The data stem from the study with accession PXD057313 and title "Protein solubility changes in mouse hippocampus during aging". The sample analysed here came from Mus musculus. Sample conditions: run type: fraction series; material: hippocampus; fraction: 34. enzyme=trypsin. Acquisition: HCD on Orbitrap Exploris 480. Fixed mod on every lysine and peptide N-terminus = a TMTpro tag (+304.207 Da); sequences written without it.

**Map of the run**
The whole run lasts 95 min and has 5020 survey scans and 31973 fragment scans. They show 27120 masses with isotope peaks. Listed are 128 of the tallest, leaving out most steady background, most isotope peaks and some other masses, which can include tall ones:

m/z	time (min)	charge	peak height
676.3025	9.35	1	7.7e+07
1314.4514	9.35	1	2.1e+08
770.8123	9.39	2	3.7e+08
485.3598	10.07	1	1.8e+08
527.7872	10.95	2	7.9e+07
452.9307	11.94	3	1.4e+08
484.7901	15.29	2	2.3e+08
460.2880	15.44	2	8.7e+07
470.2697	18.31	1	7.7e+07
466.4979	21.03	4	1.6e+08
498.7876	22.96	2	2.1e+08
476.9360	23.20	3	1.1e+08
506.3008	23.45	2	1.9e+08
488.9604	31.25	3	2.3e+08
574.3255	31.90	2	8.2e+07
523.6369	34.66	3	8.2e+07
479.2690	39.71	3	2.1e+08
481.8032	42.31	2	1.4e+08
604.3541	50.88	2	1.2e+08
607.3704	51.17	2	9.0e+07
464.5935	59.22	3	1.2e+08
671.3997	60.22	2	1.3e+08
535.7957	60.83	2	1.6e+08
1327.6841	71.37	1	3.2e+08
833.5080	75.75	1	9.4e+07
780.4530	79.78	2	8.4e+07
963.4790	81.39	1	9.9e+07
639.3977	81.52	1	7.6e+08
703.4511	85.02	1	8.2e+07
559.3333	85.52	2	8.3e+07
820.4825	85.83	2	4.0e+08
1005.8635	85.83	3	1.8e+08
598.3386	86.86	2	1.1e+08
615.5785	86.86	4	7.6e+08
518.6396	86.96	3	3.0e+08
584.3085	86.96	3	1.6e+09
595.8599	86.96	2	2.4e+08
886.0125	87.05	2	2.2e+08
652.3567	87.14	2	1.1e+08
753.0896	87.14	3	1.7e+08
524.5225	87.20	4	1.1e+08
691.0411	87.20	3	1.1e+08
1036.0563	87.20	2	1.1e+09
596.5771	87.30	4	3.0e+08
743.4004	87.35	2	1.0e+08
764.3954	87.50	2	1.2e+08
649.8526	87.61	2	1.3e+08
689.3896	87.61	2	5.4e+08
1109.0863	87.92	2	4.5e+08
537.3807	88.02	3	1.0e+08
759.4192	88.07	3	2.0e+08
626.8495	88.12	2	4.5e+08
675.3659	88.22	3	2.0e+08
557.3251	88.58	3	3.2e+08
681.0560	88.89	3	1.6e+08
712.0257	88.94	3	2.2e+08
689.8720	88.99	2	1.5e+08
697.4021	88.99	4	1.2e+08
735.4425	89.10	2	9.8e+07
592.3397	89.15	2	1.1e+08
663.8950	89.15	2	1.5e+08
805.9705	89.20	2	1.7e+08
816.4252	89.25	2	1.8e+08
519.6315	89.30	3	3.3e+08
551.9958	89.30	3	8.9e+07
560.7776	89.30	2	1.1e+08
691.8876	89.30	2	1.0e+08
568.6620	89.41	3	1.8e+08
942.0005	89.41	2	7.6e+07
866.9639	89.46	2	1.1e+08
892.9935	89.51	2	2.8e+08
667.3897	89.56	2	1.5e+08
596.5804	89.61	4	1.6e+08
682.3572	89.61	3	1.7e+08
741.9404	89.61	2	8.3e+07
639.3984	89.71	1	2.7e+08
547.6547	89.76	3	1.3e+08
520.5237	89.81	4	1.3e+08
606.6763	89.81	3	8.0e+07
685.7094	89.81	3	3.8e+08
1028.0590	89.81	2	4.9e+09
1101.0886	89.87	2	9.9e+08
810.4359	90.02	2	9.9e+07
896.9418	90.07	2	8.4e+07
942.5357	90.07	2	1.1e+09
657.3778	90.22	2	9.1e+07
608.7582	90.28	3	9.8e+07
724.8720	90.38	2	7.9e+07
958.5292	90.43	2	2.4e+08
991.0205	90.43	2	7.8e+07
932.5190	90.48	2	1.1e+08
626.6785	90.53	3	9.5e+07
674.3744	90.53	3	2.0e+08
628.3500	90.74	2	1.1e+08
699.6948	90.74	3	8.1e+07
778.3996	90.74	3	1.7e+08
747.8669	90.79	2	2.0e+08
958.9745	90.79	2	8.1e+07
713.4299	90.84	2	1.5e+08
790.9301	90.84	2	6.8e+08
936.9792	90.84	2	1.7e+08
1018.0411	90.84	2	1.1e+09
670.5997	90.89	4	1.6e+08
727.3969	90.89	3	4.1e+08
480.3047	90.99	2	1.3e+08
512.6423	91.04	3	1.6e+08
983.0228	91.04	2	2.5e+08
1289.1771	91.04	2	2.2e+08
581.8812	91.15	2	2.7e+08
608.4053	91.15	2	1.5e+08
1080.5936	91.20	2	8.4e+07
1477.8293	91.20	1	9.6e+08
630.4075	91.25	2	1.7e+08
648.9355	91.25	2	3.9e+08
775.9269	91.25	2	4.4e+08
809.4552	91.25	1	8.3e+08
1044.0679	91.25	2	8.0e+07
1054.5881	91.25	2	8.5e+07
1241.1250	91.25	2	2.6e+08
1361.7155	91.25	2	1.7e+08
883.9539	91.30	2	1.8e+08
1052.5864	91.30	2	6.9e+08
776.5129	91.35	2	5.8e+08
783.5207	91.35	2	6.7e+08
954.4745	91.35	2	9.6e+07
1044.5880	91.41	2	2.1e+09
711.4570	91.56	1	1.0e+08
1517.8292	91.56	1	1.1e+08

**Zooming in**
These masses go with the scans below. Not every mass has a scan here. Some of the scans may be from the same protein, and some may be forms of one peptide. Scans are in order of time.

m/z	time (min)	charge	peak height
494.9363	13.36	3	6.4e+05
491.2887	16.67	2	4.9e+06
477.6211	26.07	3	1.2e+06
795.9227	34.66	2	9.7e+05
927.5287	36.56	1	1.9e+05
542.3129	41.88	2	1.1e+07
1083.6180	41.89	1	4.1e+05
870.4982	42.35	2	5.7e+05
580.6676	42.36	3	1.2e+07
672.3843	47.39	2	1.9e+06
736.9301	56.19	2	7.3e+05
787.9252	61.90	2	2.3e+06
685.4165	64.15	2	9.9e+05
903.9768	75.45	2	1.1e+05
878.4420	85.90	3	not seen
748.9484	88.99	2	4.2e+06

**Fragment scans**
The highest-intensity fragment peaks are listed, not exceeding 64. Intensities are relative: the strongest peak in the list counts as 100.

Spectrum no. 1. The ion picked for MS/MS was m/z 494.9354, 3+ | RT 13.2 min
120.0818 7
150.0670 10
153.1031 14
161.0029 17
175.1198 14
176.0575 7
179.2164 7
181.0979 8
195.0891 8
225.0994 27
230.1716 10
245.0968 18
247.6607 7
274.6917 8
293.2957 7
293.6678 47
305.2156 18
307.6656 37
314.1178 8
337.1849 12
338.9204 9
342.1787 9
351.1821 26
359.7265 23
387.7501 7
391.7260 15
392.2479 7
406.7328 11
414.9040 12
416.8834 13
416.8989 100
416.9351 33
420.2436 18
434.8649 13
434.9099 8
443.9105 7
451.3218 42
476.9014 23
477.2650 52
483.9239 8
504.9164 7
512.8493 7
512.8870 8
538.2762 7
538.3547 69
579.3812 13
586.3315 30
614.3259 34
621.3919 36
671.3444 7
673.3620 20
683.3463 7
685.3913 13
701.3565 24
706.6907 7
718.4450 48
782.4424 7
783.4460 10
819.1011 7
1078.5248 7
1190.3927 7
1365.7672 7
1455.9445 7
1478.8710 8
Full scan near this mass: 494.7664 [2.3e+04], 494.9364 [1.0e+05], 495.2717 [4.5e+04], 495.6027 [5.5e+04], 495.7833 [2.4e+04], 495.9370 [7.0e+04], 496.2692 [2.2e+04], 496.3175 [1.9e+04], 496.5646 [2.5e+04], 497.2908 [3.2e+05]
Fragment annotation: 451.3218 (y1), 538.3547 (y2), 685.3913 (y3), 782.4424 (y4), 391.7260 (y4^2), 420.2436 (b1), 477.2650 (b2), 614.3259 (b3), 307.6656 (b3^2), 701.3565 (b4), 351.1821 (b4^2), 621.3919 (y3-CH4SO), 718.4450 (y4-CH4SO), 359.7265 (y4-CH4SO^2), 683.3463 (b4-H2O), 342.1787 (b4-H2O^2), 392.2479 (a1), 586.3315 (a3), 673.3620 (a4), 305.2156 (whole tag)
Candidates:
#1 DGHSPM[Oxidation]SK, confident, 99%
Protein: Microtubule-associated protein 1A (Map1a, Q9QYR6)

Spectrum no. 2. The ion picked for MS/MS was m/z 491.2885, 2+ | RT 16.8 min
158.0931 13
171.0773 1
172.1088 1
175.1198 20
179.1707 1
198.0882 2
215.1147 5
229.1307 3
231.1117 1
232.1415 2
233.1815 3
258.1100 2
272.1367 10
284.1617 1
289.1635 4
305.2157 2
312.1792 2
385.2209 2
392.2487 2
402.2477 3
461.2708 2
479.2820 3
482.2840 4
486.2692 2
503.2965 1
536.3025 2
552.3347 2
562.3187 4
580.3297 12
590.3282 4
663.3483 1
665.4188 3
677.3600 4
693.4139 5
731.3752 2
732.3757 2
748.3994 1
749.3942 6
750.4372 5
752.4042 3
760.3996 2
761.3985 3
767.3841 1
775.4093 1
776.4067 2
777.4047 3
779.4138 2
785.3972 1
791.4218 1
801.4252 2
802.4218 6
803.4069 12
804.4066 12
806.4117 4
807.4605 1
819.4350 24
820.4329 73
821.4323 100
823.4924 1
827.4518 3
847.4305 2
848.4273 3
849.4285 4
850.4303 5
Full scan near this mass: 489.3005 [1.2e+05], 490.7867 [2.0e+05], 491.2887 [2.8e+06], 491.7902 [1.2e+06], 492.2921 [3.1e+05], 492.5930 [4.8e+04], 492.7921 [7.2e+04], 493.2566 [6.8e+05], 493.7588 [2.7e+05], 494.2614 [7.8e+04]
Fragment annotation: 175.1198 (y1), 232.1415 (y2), 289.1635 (y3), 402.2477 (y4), 503.2965 (y5), 590.3282 (y6), 392.2487 (b1), 479.2820 (b2), 580.3297 (b3), 693.4139 (b4), 750.4372 (b5), 807.4605 (b6), 158.0931 (y1-NH3), 215.1147 (y2-NH3), 272.1367 (y3-NH3), 385.2209 (y4-NH3), 486.2692 (y5-NH3), 461.2708 (b2-H2O), 562.3187 (b3-H2O), 552.3347 (a3), 665.4188 (a4), 482.2840 (precursor-H2O^2), 305.2157 (whole tag)
Candidates:
#1 SSTLGGR, confident, 99%
Protein: Prickle-like protein 2 (Prickle2, Q80Y24)

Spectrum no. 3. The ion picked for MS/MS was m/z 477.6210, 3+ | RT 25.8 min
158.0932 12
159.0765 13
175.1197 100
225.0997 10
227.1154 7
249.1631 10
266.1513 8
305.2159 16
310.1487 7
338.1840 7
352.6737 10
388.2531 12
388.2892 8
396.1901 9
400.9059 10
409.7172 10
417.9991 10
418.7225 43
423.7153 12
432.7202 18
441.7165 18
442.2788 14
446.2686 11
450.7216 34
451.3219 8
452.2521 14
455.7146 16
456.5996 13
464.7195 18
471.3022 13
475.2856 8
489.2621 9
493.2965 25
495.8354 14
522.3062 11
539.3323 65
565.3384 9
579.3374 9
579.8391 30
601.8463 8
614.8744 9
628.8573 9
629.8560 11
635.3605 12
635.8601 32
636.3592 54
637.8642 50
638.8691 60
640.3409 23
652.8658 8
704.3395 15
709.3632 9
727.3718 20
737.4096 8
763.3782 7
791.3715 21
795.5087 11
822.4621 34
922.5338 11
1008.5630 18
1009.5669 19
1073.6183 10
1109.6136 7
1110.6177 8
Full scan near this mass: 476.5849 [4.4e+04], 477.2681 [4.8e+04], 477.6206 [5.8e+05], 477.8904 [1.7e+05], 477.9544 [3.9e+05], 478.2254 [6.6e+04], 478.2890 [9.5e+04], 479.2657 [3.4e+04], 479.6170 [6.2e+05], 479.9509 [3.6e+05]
Fragment annotation: 175.1197 (y1), 442.2788 (y4), 539.3323 (y5), 493.2965 (b2), 579.3374 (b9^2), 158.0932 (y1-NH3), 522.3062 (y5-NH3), 822.4621 (y8-NH3), 1008.5630 (y10-NH3), 475.2856 (b2-H2O), 266.1513 (int(PPA)), 305.2159 (whole tag), 1009.5669 (y10-NH3 iso1)
Candidates:
#1 TSVGSRPPAVR, confident, 99%
Protein: FSD1-like protein (Fsd1l, Q8BYN5)

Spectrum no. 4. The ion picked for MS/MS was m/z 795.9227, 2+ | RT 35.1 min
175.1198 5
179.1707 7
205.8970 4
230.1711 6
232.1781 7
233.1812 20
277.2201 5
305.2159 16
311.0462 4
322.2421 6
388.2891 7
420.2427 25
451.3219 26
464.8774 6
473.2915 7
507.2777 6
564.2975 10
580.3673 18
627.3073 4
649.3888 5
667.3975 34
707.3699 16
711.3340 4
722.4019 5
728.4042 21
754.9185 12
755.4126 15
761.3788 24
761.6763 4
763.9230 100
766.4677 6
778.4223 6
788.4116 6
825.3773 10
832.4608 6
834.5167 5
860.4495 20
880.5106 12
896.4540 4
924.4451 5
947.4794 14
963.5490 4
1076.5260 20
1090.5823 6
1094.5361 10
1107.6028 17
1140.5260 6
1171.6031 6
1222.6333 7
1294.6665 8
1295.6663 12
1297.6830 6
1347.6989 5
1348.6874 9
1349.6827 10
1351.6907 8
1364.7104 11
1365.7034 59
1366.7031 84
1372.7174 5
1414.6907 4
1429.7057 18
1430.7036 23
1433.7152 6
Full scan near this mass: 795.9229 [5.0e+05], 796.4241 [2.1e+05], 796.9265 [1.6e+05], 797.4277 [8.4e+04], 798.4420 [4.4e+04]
Fragment annotation: 451.3219 (y1), 580.3673 (y2), 667.3975 (y3), 766.4677 (y4), 880.5106 (y5), 1171.6031 (y8), 420.2427 (b1), 507.2777 (b2), 564.2975 (b3), 711.3340 (b4), 825.3773 (b5), 924.4451 (b6), 1140.5260 (b8), 649.3888 (y3-H2O), 963.5490 (y6-CH4SO), 1107.6028 (y8-CH4SO), 761.3788 (b5-CH4SO), 860.4495 (b6-CH4SO), 947.4794 (b7-CH4SO), 1076.5260 (b8-CH4SO), 896.4540 (a6), 763.9230 (precursor-CH4SO^2), 305.2159 (whole tag)
Candidates:
#1 DSGM[Oxidation]NVSEK, confident, 99%
Protein: Prickle-like protein 2 (Prickle2, Q80Y24)

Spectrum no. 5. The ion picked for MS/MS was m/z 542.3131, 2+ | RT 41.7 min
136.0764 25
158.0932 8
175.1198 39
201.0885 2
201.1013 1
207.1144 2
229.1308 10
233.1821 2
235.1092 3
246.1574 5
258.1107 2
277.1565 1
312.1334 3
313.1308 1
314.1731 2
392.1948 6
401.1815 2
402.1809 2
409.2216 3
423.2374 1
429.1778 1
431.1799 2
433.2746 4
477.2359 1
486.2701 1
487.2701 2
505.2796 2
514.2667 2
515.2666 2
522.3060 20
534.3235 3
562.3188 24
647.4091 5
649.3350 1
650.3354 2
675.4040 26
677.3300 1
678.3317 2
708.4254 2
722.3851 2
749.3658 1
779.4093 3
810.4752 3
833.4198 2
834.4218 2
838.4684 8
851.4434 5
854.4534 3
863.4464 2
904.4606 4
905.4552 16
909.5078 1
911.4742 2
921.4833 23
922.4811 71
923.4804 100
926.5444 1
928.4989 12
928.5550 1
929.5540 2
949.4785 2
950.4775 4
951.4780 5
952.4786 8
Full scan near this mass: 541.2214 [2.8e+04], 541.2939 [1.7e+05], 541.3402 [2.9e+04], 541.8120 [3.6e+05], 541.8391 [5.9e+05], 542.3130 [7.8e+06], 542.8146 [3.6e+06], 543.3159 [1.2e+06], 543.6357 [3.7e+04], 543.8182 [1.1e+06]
Fragment annotation: 175.1198 (y1), 246.1574 (y2), 409.2216 (y3), 522.3060 (y4), 722.3851 (y6), 433.2746 (b2), 562.3188 (b3), 675.4040 (b4), 838.4684 (b5), 909.5078 (b6), 158.0932 (y1-NH3), 229.1308 (y2-NH3), 392.1948 (y3-NH3), 505.2796 (y4-NH3), 534.3235 (a3), 647.4091 (a4), 810.4752 (a5), 314.1731 (int(AEL)), 477.2359 (int(AELY)), 136.0764 (imm. Y)
Candidates:
#1 GAELYAR, confident, 99%
Protein: Synaptopodin (Synpo, Q8CC35)

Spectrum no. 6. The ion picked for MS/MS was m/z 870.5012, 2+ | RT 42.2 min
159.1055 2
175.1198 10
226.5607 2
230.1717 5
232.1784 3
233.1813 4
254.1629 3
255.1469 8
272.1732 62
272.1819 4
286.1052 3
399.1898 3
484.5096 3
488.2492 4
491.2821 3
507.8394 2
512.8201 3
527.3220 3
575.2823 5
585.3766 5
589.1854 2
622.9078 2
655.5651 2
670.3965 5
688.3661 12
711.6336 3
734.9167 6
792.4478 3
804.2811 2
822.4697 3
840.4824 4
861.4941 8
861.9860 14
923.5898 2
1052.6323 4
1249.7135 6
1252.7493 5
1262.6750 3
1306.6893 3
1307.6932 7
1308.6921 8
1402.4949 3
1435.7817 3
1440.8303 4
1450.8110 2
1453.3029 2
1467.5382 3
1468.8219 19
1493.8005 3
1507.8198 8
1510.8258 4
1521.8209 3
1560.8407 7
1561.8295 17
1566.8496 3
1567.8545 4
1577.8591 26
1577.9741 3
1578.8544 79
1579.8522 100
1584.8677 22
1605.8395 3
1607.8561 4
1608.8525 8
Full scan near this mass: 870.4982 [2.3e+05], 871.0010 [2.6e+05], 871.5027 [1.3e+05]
Fragment annotation: 175.1198 (y1), 272.1732 (y2), 488.2492 (y4), 575.2823 (y5), 688.3661 (y6), 1249.7135 (y8), 491.2821 (b2), 923.5898 (b3), 1052.6323 (b4), 1252.7493 (b6), 670.3965 (b7^2), 1468.8219 (b8), 734.9167 (b8^2), 254.1629 (y2-H2O), 255.1469 (y2-NH3), 1450.8110 (b8-H2O), 1440.8303 (a8), 861.4941 (precursor-H2O^2), 861.9860 (precursor-NH3^2)
Candidates:
#1 GEKELSSEPR, confident, 99%
Protein: Microtubule-associated protein 1A (Map1a, Q9QYR6)

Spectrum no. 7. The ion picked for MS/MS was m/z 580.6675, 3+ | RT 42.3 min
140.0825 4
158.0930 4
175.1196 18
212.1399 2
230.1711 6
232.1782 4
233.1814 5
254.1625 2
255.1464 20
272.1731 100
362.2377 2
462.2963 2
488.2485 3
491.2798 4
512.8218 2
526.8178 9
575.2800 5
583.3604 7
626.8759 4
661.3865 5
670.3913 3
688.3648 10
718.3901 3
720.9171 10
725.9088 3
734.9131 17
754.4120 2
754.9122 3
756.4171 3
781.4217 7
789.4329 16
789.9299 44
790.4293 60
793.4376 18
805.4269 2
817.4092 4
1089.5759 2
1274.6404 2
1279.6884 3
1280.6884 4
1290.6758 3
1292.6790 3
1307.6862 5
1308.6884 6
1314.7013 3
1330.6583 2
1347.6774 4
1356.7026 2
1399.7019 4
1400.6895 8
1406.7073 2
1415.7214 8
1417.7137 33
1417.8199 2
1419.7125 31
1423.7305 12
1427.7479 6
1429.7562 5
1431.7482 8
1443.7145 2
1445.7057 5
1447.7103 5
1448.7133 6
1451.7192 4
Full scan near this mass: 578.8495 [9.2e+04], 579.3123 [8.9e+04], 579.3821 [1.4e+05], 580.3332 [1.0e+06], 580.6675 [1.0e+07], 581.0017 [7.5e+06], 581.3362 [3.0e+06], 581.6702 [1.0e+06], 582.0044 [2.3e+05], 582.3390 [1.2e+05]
The same neutral mass as scan 6, in a different charge state and at about the same time. Shared peaks include that scan's b2, b7^2, b8^2, y1, y2, y4, y5 and y6.
Fragment annotation: 175.1196 (y1), 272.1731 (y2), 488.2485 (y4), 575.2800 (y5), 688.3648 (y6), 817.4092 (y7), 362.2377 (b1), 491.2798 (b2), 462.2963 (b3^2), 526.8178 (b4^2), 583.3604 (b5^2), 626.8759 (b6^2), 670.3913 (b7^2), 734.9131 (b8^2), 158.0930 (y1-NH3), 254.1625 (y2-H2O), 255.1464 (y2-NH3), 661.3865 (b7-H2O^2), 725.9088 (b8-H2O^2)
Candidates:
#1 GEKELSSEPR, confident, 99%
Protein: Microtubule-associated protein 1A (Map1a, Q9QYR6)

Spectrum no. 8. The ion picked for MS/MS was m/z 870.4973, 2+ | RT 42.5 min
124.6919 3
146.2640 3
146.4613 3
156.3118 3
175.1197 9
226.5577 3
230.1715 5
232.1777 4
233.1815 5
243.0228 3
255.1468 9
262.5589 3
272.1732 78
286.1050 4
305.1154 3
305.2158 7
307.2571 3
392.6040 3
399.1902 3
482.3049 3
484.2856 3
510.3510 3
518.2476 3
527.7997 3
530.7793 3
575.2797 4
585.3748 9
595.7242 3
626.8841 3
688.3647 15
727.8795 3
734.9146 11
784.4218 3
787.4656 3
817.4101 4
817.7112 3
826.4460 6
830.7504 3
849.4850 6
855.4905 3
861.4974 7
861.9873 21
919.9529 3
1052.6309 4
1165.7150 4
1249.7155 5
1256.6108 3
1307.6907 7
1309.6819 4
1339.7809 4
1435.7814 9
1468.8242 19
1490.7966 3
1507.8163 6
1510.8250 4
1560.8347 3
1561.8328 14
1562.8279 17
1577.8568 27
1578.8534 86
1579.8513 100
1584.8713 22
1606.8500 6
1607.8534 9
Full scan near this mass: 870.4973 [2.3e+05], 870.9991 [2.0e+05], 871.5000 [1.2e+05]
Same neutral mass as scan 7, in a different charge state and at about the same time. The peaks in common include that scan's b8^2, y1, y2, y5, y6 and y7.
Fragment annotation: 175.1197 (y1), 272.1732 (y2), 575.2797 (y5), 688.3647 (y6), 817.4101 (y7), 1249.7155 (y8), 1052.6309 (b4), 1165.7150 (b5), 1339.7809 (b7), 1468.8242 (b8), 734.9146 (b8^2), 255.1468 (y2-NH3), 861.4974 (precursor-H2O^2), 861.9873 (precursor-NH3^2), 305.2158 (whole tag)
Candidates:
#1 GEKELSSEPR, confident, 99%
Protein: Microtubule-associated protein 1A (Map1a, Q9QYR6)

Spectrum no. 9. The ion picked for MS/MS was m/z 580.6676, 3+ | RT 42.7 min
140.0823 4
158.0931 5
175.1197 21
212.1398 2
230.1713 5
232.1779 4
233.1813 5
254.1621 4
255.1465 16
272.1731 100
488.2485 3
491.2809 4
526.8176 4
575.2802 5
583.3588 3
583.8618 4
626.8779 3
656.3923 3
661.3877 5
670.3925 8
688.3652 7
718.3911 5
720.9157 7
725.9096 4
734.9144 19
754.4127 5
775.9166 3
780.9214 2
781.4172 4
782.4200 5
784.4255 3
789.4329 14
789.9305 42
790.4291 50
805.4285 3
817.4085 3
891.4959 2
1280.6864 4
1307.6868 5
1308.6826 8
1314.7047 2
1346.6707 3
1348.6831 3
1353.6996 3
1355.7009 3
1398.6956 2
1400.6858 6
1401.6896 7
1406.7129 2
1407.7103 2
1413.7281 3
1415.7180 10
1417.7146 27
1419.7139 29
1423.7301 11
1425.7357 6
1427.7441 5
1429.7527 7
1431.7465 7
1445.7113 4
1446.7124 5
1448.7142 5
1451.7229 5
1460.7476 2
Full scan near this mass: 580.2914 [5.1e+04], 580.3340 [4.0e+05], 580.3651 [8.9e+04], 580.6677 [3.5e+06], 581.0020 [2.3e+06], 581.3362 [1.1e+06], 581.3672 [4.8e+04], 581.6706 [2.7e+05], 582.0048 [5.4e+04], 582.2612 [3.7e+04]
The same precursor as scan 7 and at about the same time. The peaks in common include that scan's b7^2, b8^2, y1, y2, y4, y5, y6 and y7.
Fragment annotation: 175.1197 (y1), 272.1731 (y2), 488.2485 (y4), 575.2802 (y5), 688.3652 (y6), 817.4085 (y7), 491.2809 (b2), 526.8176 (b4^2), 583.3588 (b5^2), 626.8779 (b6^2), 670.3925 (b7^2), 734.9144 (b8^2), 158.0931 (y1-NH3), 254.1621 (y2-H2O), 255.1465 (y2-NH3), 661.3877 (b7-H2O^2), 725.9096 (b8-H2O^2), 583.8618 (b5^2 iso1)
Candidates:
#1 GEKELSSEPR, confident, 99%
Protein: Microtubule-associated protein 1A (Map1a, Q9QYR6)

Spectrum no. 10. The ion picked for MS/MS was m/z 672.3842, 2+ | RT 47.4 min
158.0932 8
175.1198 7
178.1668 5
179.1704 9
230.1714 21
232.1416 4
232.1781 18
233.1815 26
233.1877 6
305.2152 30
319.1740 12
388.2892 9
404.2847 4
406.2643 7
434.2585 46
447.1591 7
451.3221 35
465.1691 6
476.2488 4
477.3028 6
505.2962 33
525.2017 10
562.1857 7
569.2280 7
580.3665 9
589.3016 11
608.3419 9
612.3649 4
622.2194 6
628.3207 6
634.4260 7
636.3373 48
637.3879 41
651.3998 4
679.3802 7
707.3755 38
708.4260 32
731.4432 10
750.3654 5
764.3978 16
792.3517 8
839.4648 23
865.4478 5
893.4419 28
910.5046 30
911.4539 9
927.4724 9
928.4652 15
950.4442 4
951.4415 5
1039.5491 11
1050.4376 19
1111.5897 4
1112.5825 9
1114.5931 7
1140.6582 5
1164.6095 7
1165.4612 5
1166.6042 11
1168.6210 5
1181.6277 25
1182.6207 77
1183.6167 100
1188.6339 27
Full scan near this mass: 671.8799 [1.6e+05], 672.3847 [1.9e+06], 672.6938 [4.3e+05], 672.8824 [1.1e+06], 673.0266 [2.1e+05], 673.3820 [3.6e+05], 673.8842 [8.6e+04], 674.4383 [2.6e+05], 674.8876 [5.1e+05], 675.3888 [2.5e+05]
Fragment annotation: 451.3221 (y1), 580.3665 (y2), 637.3879 (y3), 708.4260 (y4), 839.4648 (y5), 910.5046 (y6), 434.2585 (b1), 505.2962 (b2), 636.3373 (b3), 707.3755 (b4), 764.3978 (b5), 893.4419 (b6), 406.2643 (a1), 477.3028 (a2), 608.3419 (a3), 679.3802 (a4), 865.4478 (a6), 305.2152 (whole tag)
Candidates:
#1 EAMAGEK, confident, 99%
Protein: IQ motif and SEC7 domain-containing protein 3 (Iqsec3, Q3TES0)
Looks chimeric with: LKDEETNEESGR [z=3] - 175.1198 (y1), 232.1416 (y2), 319.1740 (y3), 792.3517 (y7), 1050.4376 (y9), 1165.4612 (y10)

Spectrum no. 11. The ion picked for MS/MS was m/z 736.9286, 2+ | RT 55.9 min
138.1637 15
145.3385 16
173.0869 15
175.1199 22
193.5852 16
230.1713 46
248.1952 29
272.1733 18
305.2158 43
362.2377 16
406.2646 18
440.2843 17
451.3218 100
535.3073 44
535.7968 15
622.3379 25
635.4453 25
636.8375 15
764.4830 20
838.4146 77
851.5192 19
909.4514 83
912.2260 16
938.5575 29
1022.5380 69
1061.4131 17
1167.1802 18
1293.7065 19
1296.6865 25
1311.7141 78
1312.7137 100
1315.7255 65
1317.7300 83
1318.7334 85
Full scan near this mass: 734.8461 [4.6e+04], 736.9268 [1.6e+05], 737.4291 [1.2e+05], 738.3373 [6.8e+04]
Fragment annotation: 451.3218 (y1), 635.4453 (y3), 764.4830 (y4), 851.5192 (y5), 938.5575 (y6), 406.2646 (b1), 535.3073 (b2), 622.3379 (b3), 838.4146 (b5), 909.4514 (b6), 1022.5380 (b7), 305.2158 (whole tag)
Candidates:
#1 TESSEALK, confident, 99%
Protein: Microtubule-associated protein 1A (Map1a, Q9QYR6)

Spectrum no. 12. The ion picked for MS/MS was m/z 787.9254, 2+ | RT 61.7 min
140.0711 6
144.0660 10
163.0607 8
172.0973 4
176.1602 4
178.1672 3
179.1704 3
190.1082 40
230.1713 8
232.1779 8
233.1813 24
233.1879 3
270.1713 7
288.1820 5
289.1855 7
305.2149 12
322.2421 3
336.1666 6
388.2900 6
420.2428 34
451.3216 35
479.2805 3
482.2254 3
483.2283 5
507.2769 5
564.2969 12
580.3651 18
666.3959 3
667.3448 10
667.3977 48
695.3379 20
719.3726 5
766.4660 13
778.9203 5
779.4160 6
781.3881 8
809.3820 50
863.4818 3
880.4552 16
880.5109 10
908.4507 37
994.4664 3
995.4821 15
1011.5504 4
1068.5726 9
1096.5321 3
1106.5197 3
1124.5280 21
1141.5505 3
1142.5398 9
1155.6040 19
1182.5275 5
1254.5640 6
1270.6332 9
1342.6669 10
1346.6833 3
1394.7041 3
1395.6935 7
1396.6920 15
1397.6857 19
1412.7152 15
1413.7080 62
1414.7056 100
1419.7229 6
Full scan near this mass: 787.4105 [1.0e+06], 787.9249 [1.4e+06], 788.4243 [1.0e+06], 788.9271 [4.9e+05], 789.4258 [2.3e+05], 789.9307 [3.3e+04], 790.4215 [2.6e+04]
Compared with scan 4, this peptide measures about 15.99 Da lighter. The peaks in common include scan 4's b1, b2, b3, y1, y2, y3, y4 and y5. Shifted by that mass: that scan's b4 to 695.3379, b5 to 809.3820, b6 to 908.4507, b8 to 1124.5280, y8 to 1155.6040.
Fragment annotation: 451.3216 (y1), 580.3651 (y2), 667.3977 (y3), 766.4660 (y4), 880.5109 (y5), 1011.5504 (y6), 1068.5726 (y7), 1155.6040 (y8), 420.2428 (b1), 507.2769 (b2), 564.2969 (b3), 695.3379 (b4), 809.3820 (b5), 908.4507 (b6), 995.4821 (b7), 1124.5280 (b8), 863.4818 (y5-NH3), 1106.5197 (b8-H2O), 479.2805 (a2), 667.3448 (a4), 781.3881 (a5), 880.4552 (a6), 1096.5321 (a8), 778.9203 (precursor-H2O^2), 779.4160 (precursor-NH3^2), 305.2149 (whole tag)
Candidates:
#1 DSGMNVSEK, confident, 99%
Protein: Prickle-like protein 2 (Prickle2, Q80Y24)

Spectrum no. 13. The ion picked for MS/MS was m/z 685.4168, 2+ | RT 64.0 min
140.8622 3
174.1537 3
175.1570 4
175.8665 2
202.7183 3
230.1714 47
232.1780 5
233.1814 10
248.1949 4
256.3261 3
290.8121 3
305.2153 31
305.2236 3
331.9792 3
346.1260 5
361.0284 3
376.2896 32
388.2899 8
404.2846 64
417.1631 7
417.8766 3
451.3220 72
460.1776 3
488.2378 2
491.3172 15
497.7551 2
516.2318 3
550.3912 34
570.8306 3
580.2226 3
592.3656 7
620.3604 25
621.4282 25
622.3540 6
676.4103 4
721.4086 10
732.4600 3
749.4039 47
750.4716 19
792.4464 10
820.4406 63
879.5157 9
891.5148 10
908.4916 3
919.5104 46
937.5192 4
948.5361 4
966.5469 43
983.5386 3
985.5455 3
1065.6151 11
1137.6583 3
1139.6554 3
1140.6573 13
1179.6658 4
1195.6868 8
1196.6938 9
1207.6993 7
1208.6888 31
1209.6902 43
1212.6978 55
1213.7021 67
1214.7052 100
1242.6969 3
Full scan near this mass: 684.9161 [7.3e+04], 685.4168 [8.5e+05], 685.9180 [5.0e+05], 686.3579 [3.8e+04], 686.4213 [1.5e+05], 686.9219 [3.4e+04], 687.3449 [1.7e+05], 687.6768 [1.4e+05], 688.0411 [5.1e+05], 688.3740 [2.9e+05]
Fragment annotation: 451.3220 (y1), 550.3912 (y2), 621.4282 (y3), 750.4716 (y4), 879.5157 (y5), 966.5469 (y6), 404.2846 (b1), 491.3172 (b2), 620.3604 (b3), 749.4039 (b4), 820.4406 (b5), 919.5104 (b6), 732.4600 (y4-H2O), 948.5361 (y6-H2O), 376.2896 (a1), 592.3656 (a3), 721.4086 (a4), 792.4464 (a5), 891.5148 (a6), 676.4103 (precursor-H2O^2), 346.1260 (int(SEE)), 417.1631 (int(SEEA)), 305.2153 (whole tag)
Candidates:
#1 VSEEAVK, confident, 99%
Protein: Protein phosphatase 1B (Ppm1b, P36993)

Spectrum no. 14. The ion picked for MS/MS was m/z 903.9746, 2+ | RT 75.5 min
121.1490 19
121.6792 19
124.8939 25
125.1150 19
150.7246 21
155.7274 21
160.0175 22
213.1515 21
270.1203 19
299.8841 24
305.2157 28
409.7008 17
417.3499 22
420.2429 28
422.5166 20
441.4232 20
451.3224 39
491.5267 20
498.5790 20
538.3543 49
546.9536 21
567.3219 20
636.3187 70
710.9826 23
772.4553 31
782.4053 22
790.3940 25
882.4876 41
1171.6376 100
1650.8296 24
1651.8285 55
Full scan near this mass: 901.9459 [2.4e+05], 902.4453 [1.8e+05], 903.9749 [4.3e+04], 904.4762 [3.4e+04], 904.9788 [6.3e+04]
Fragment annotation: 451.3224 (y1), 538.3543 (y2), 772.4553 (y4), 1171.6376 (y9), 420.2429 (b1), 636.3187 (b3), 790.3940 (b5), 305.2157 (whole tag)
Candidates:
#1 DSEPGSSASFSK, confident, 99%
Protein: mRNA-capping enzyme (Rngtt, O55236)

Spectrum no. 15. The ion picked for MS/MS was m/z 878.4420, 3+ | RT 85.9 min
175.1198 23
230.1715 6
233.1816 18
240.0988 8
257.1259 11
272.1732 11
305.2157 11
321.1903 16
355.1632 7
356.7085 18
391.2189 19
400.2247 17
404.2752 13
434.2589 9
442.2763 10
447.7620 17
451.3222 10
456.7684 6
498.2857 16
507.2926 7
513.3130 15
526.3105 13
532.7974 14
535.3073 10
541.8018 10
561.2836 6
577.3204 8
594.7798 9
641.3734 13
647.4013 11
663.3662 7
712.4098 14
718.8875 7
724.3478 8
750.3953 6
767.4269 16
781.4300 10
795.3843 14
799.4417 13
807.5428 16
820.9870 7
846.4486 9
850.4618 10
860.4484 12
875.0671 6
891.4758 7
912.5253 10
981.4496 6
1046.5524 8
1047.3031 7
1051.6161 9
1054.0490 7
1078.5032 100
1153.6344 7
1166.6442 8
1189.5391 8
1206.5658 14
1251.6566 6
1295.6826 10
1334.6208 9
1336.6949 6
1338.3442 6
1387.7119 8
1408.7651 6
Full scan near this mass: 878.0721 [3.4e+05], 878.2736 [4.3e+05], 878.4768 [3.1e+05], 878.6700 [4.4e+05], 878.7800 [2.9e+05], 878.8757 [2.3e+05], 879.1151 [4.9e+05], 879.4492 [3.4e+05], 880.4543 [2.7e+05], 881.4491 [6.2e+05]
Fragment annotation: 175.1198 (y1), 272.1732 (y2), 561.2836 (y5), 724.3478 (y6), 795.3843 (y7), 981.4496 (y9), 1078.5032 (y10), 1206.5658 (y11), 1334.6208 (y12), 442.2763 (b1), 513.3130 (b2), 641.3734 (b3), 321.1903 (b3^2), 712.4098 (b4), 356.7085 (b4^2), 799.4417 (b5), 400.2247 (b5^2), 912.5253 (b6), 456.7684 (b6^2), 507.2926 (b7^2), 1189.5391 (y11-NH3), 594.7798 (y11-H2O^2), 781.4300 (b5-H2O), 391.2189 (b5-H2O^2), 447.7620 (b6-H2O^2), 498.2857 (b7-H2O^2), 541.8018 (b8-H2O^2), 1153.6344 (b9-H2O), 577.3204 (b9-H2O^2), 846.4486 (b14-H2O^2), 257.1259 (int(QQ)), 355.1632 (int(PGEA)), 305.2157 (whole tag)
Candidates:
#1 HAQASLTSAQQQPGEAYSAMPR, confident, 99%
Protein: Angiomotin (Amot, Q8VHG2)

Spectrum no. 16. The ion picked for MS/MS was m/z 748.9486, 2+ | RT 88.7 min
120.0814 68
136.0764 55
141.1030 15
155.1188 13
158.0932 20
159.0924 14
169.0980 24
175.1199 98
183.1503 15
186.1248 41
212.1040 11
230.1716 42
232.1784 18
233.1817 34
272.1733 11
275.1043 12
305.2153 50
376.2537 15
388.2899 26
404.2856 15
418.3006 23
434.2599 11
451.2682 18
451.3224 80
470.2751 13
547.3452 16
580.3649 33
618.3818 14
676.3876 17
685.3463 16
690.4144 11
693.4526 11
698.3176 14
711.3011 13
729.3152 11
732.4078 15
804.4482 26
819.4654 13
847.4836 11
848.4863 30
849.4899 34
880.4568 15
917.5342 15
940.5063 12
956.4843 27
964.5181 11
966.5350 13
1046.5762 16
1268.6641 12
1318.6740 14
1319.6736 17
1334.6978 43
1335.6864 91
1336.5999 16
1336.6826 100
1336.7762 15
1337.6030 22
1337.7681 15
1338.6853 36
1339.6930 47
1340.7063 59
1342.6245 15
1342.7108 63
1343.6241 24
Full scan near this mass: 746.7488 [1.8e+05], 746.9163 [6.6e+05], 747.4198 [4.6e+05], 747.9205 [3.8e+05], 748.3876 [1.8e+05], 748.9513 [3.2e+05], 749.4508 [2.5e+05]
Fragment annotation: 451.3224 (y1), 580.3649 (y2), 693.4526 (y3), 418.3006 (b1), 547.3452 (b2), 676.3876 (b3), 804.4482 (b4), 917.5342 (b5), 1046.5762 (b6), 305.2153 (whole tag)
Candidates:
#1 LEEQLEK, tentative, 45%
#2 LEEQIEK, tentative, 45%
Leucine and isoleucine cannot be told apart here.
Protein: Kinesin-like protein KIF20B (Kif20b, Q80WE4) (or a close relative)

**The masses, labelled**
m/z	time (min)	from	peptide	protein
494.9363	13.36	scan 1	DGHSPM[Oxidation]SK	Map1a
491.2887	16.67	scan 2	SSTLGGR	Prickle2
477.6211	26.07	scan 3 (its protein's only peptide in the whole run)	TSVGSRPPAVR	Fsd1l (rests on one peptide)
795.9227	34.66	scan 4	DSGM[Oxidation]NVSEK	Prickle2
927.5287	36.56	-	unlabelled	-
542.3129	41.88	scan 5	GAELYAR	Synpo
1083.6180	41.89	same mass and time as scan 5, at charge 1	GAELYAR	Synpo
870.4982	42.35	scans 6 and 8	GEKELSSEPR	Map1a
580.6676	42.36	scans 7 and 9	GEKELSSEPR	Map1a
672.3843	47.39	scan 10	EAMAGEK	Iqsec3
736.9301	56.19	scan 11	TESSEALK	Map1a
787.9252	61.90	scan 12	DSGMNVSEK	Prickle2
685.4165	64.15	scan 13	VSEEAVK	Ppm1b
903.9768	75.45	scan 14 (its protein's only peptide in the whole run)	DSEPGSSASFSK	Rngtt (rests on one peptide)
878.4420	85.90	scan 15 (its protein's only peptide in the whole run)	HAQASLTSAQQQPGEAYSAMPR	Amot (rests on one peptide)
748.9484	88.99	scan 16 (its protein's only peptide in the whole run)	LEEQLEK (I or L uncertain)	Kif20b (or a close relative) (rests on one peptide)

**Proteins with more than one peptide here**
- Scans 1, 6, 7, 8, 9 and 11: 3 peptides of Microtubule-associated protein 1A (Map1a, Q9QYR6). These scans cover residues 382-389, 494-503 and 2634-2641 of its 2776 residues.
- Scans 2, 4 and 12: 2 peptides of Prickle-like protein 2 (Prickle2, Q80Y24). These scans cover residues 579-587 and 822-828 of its 845 residues.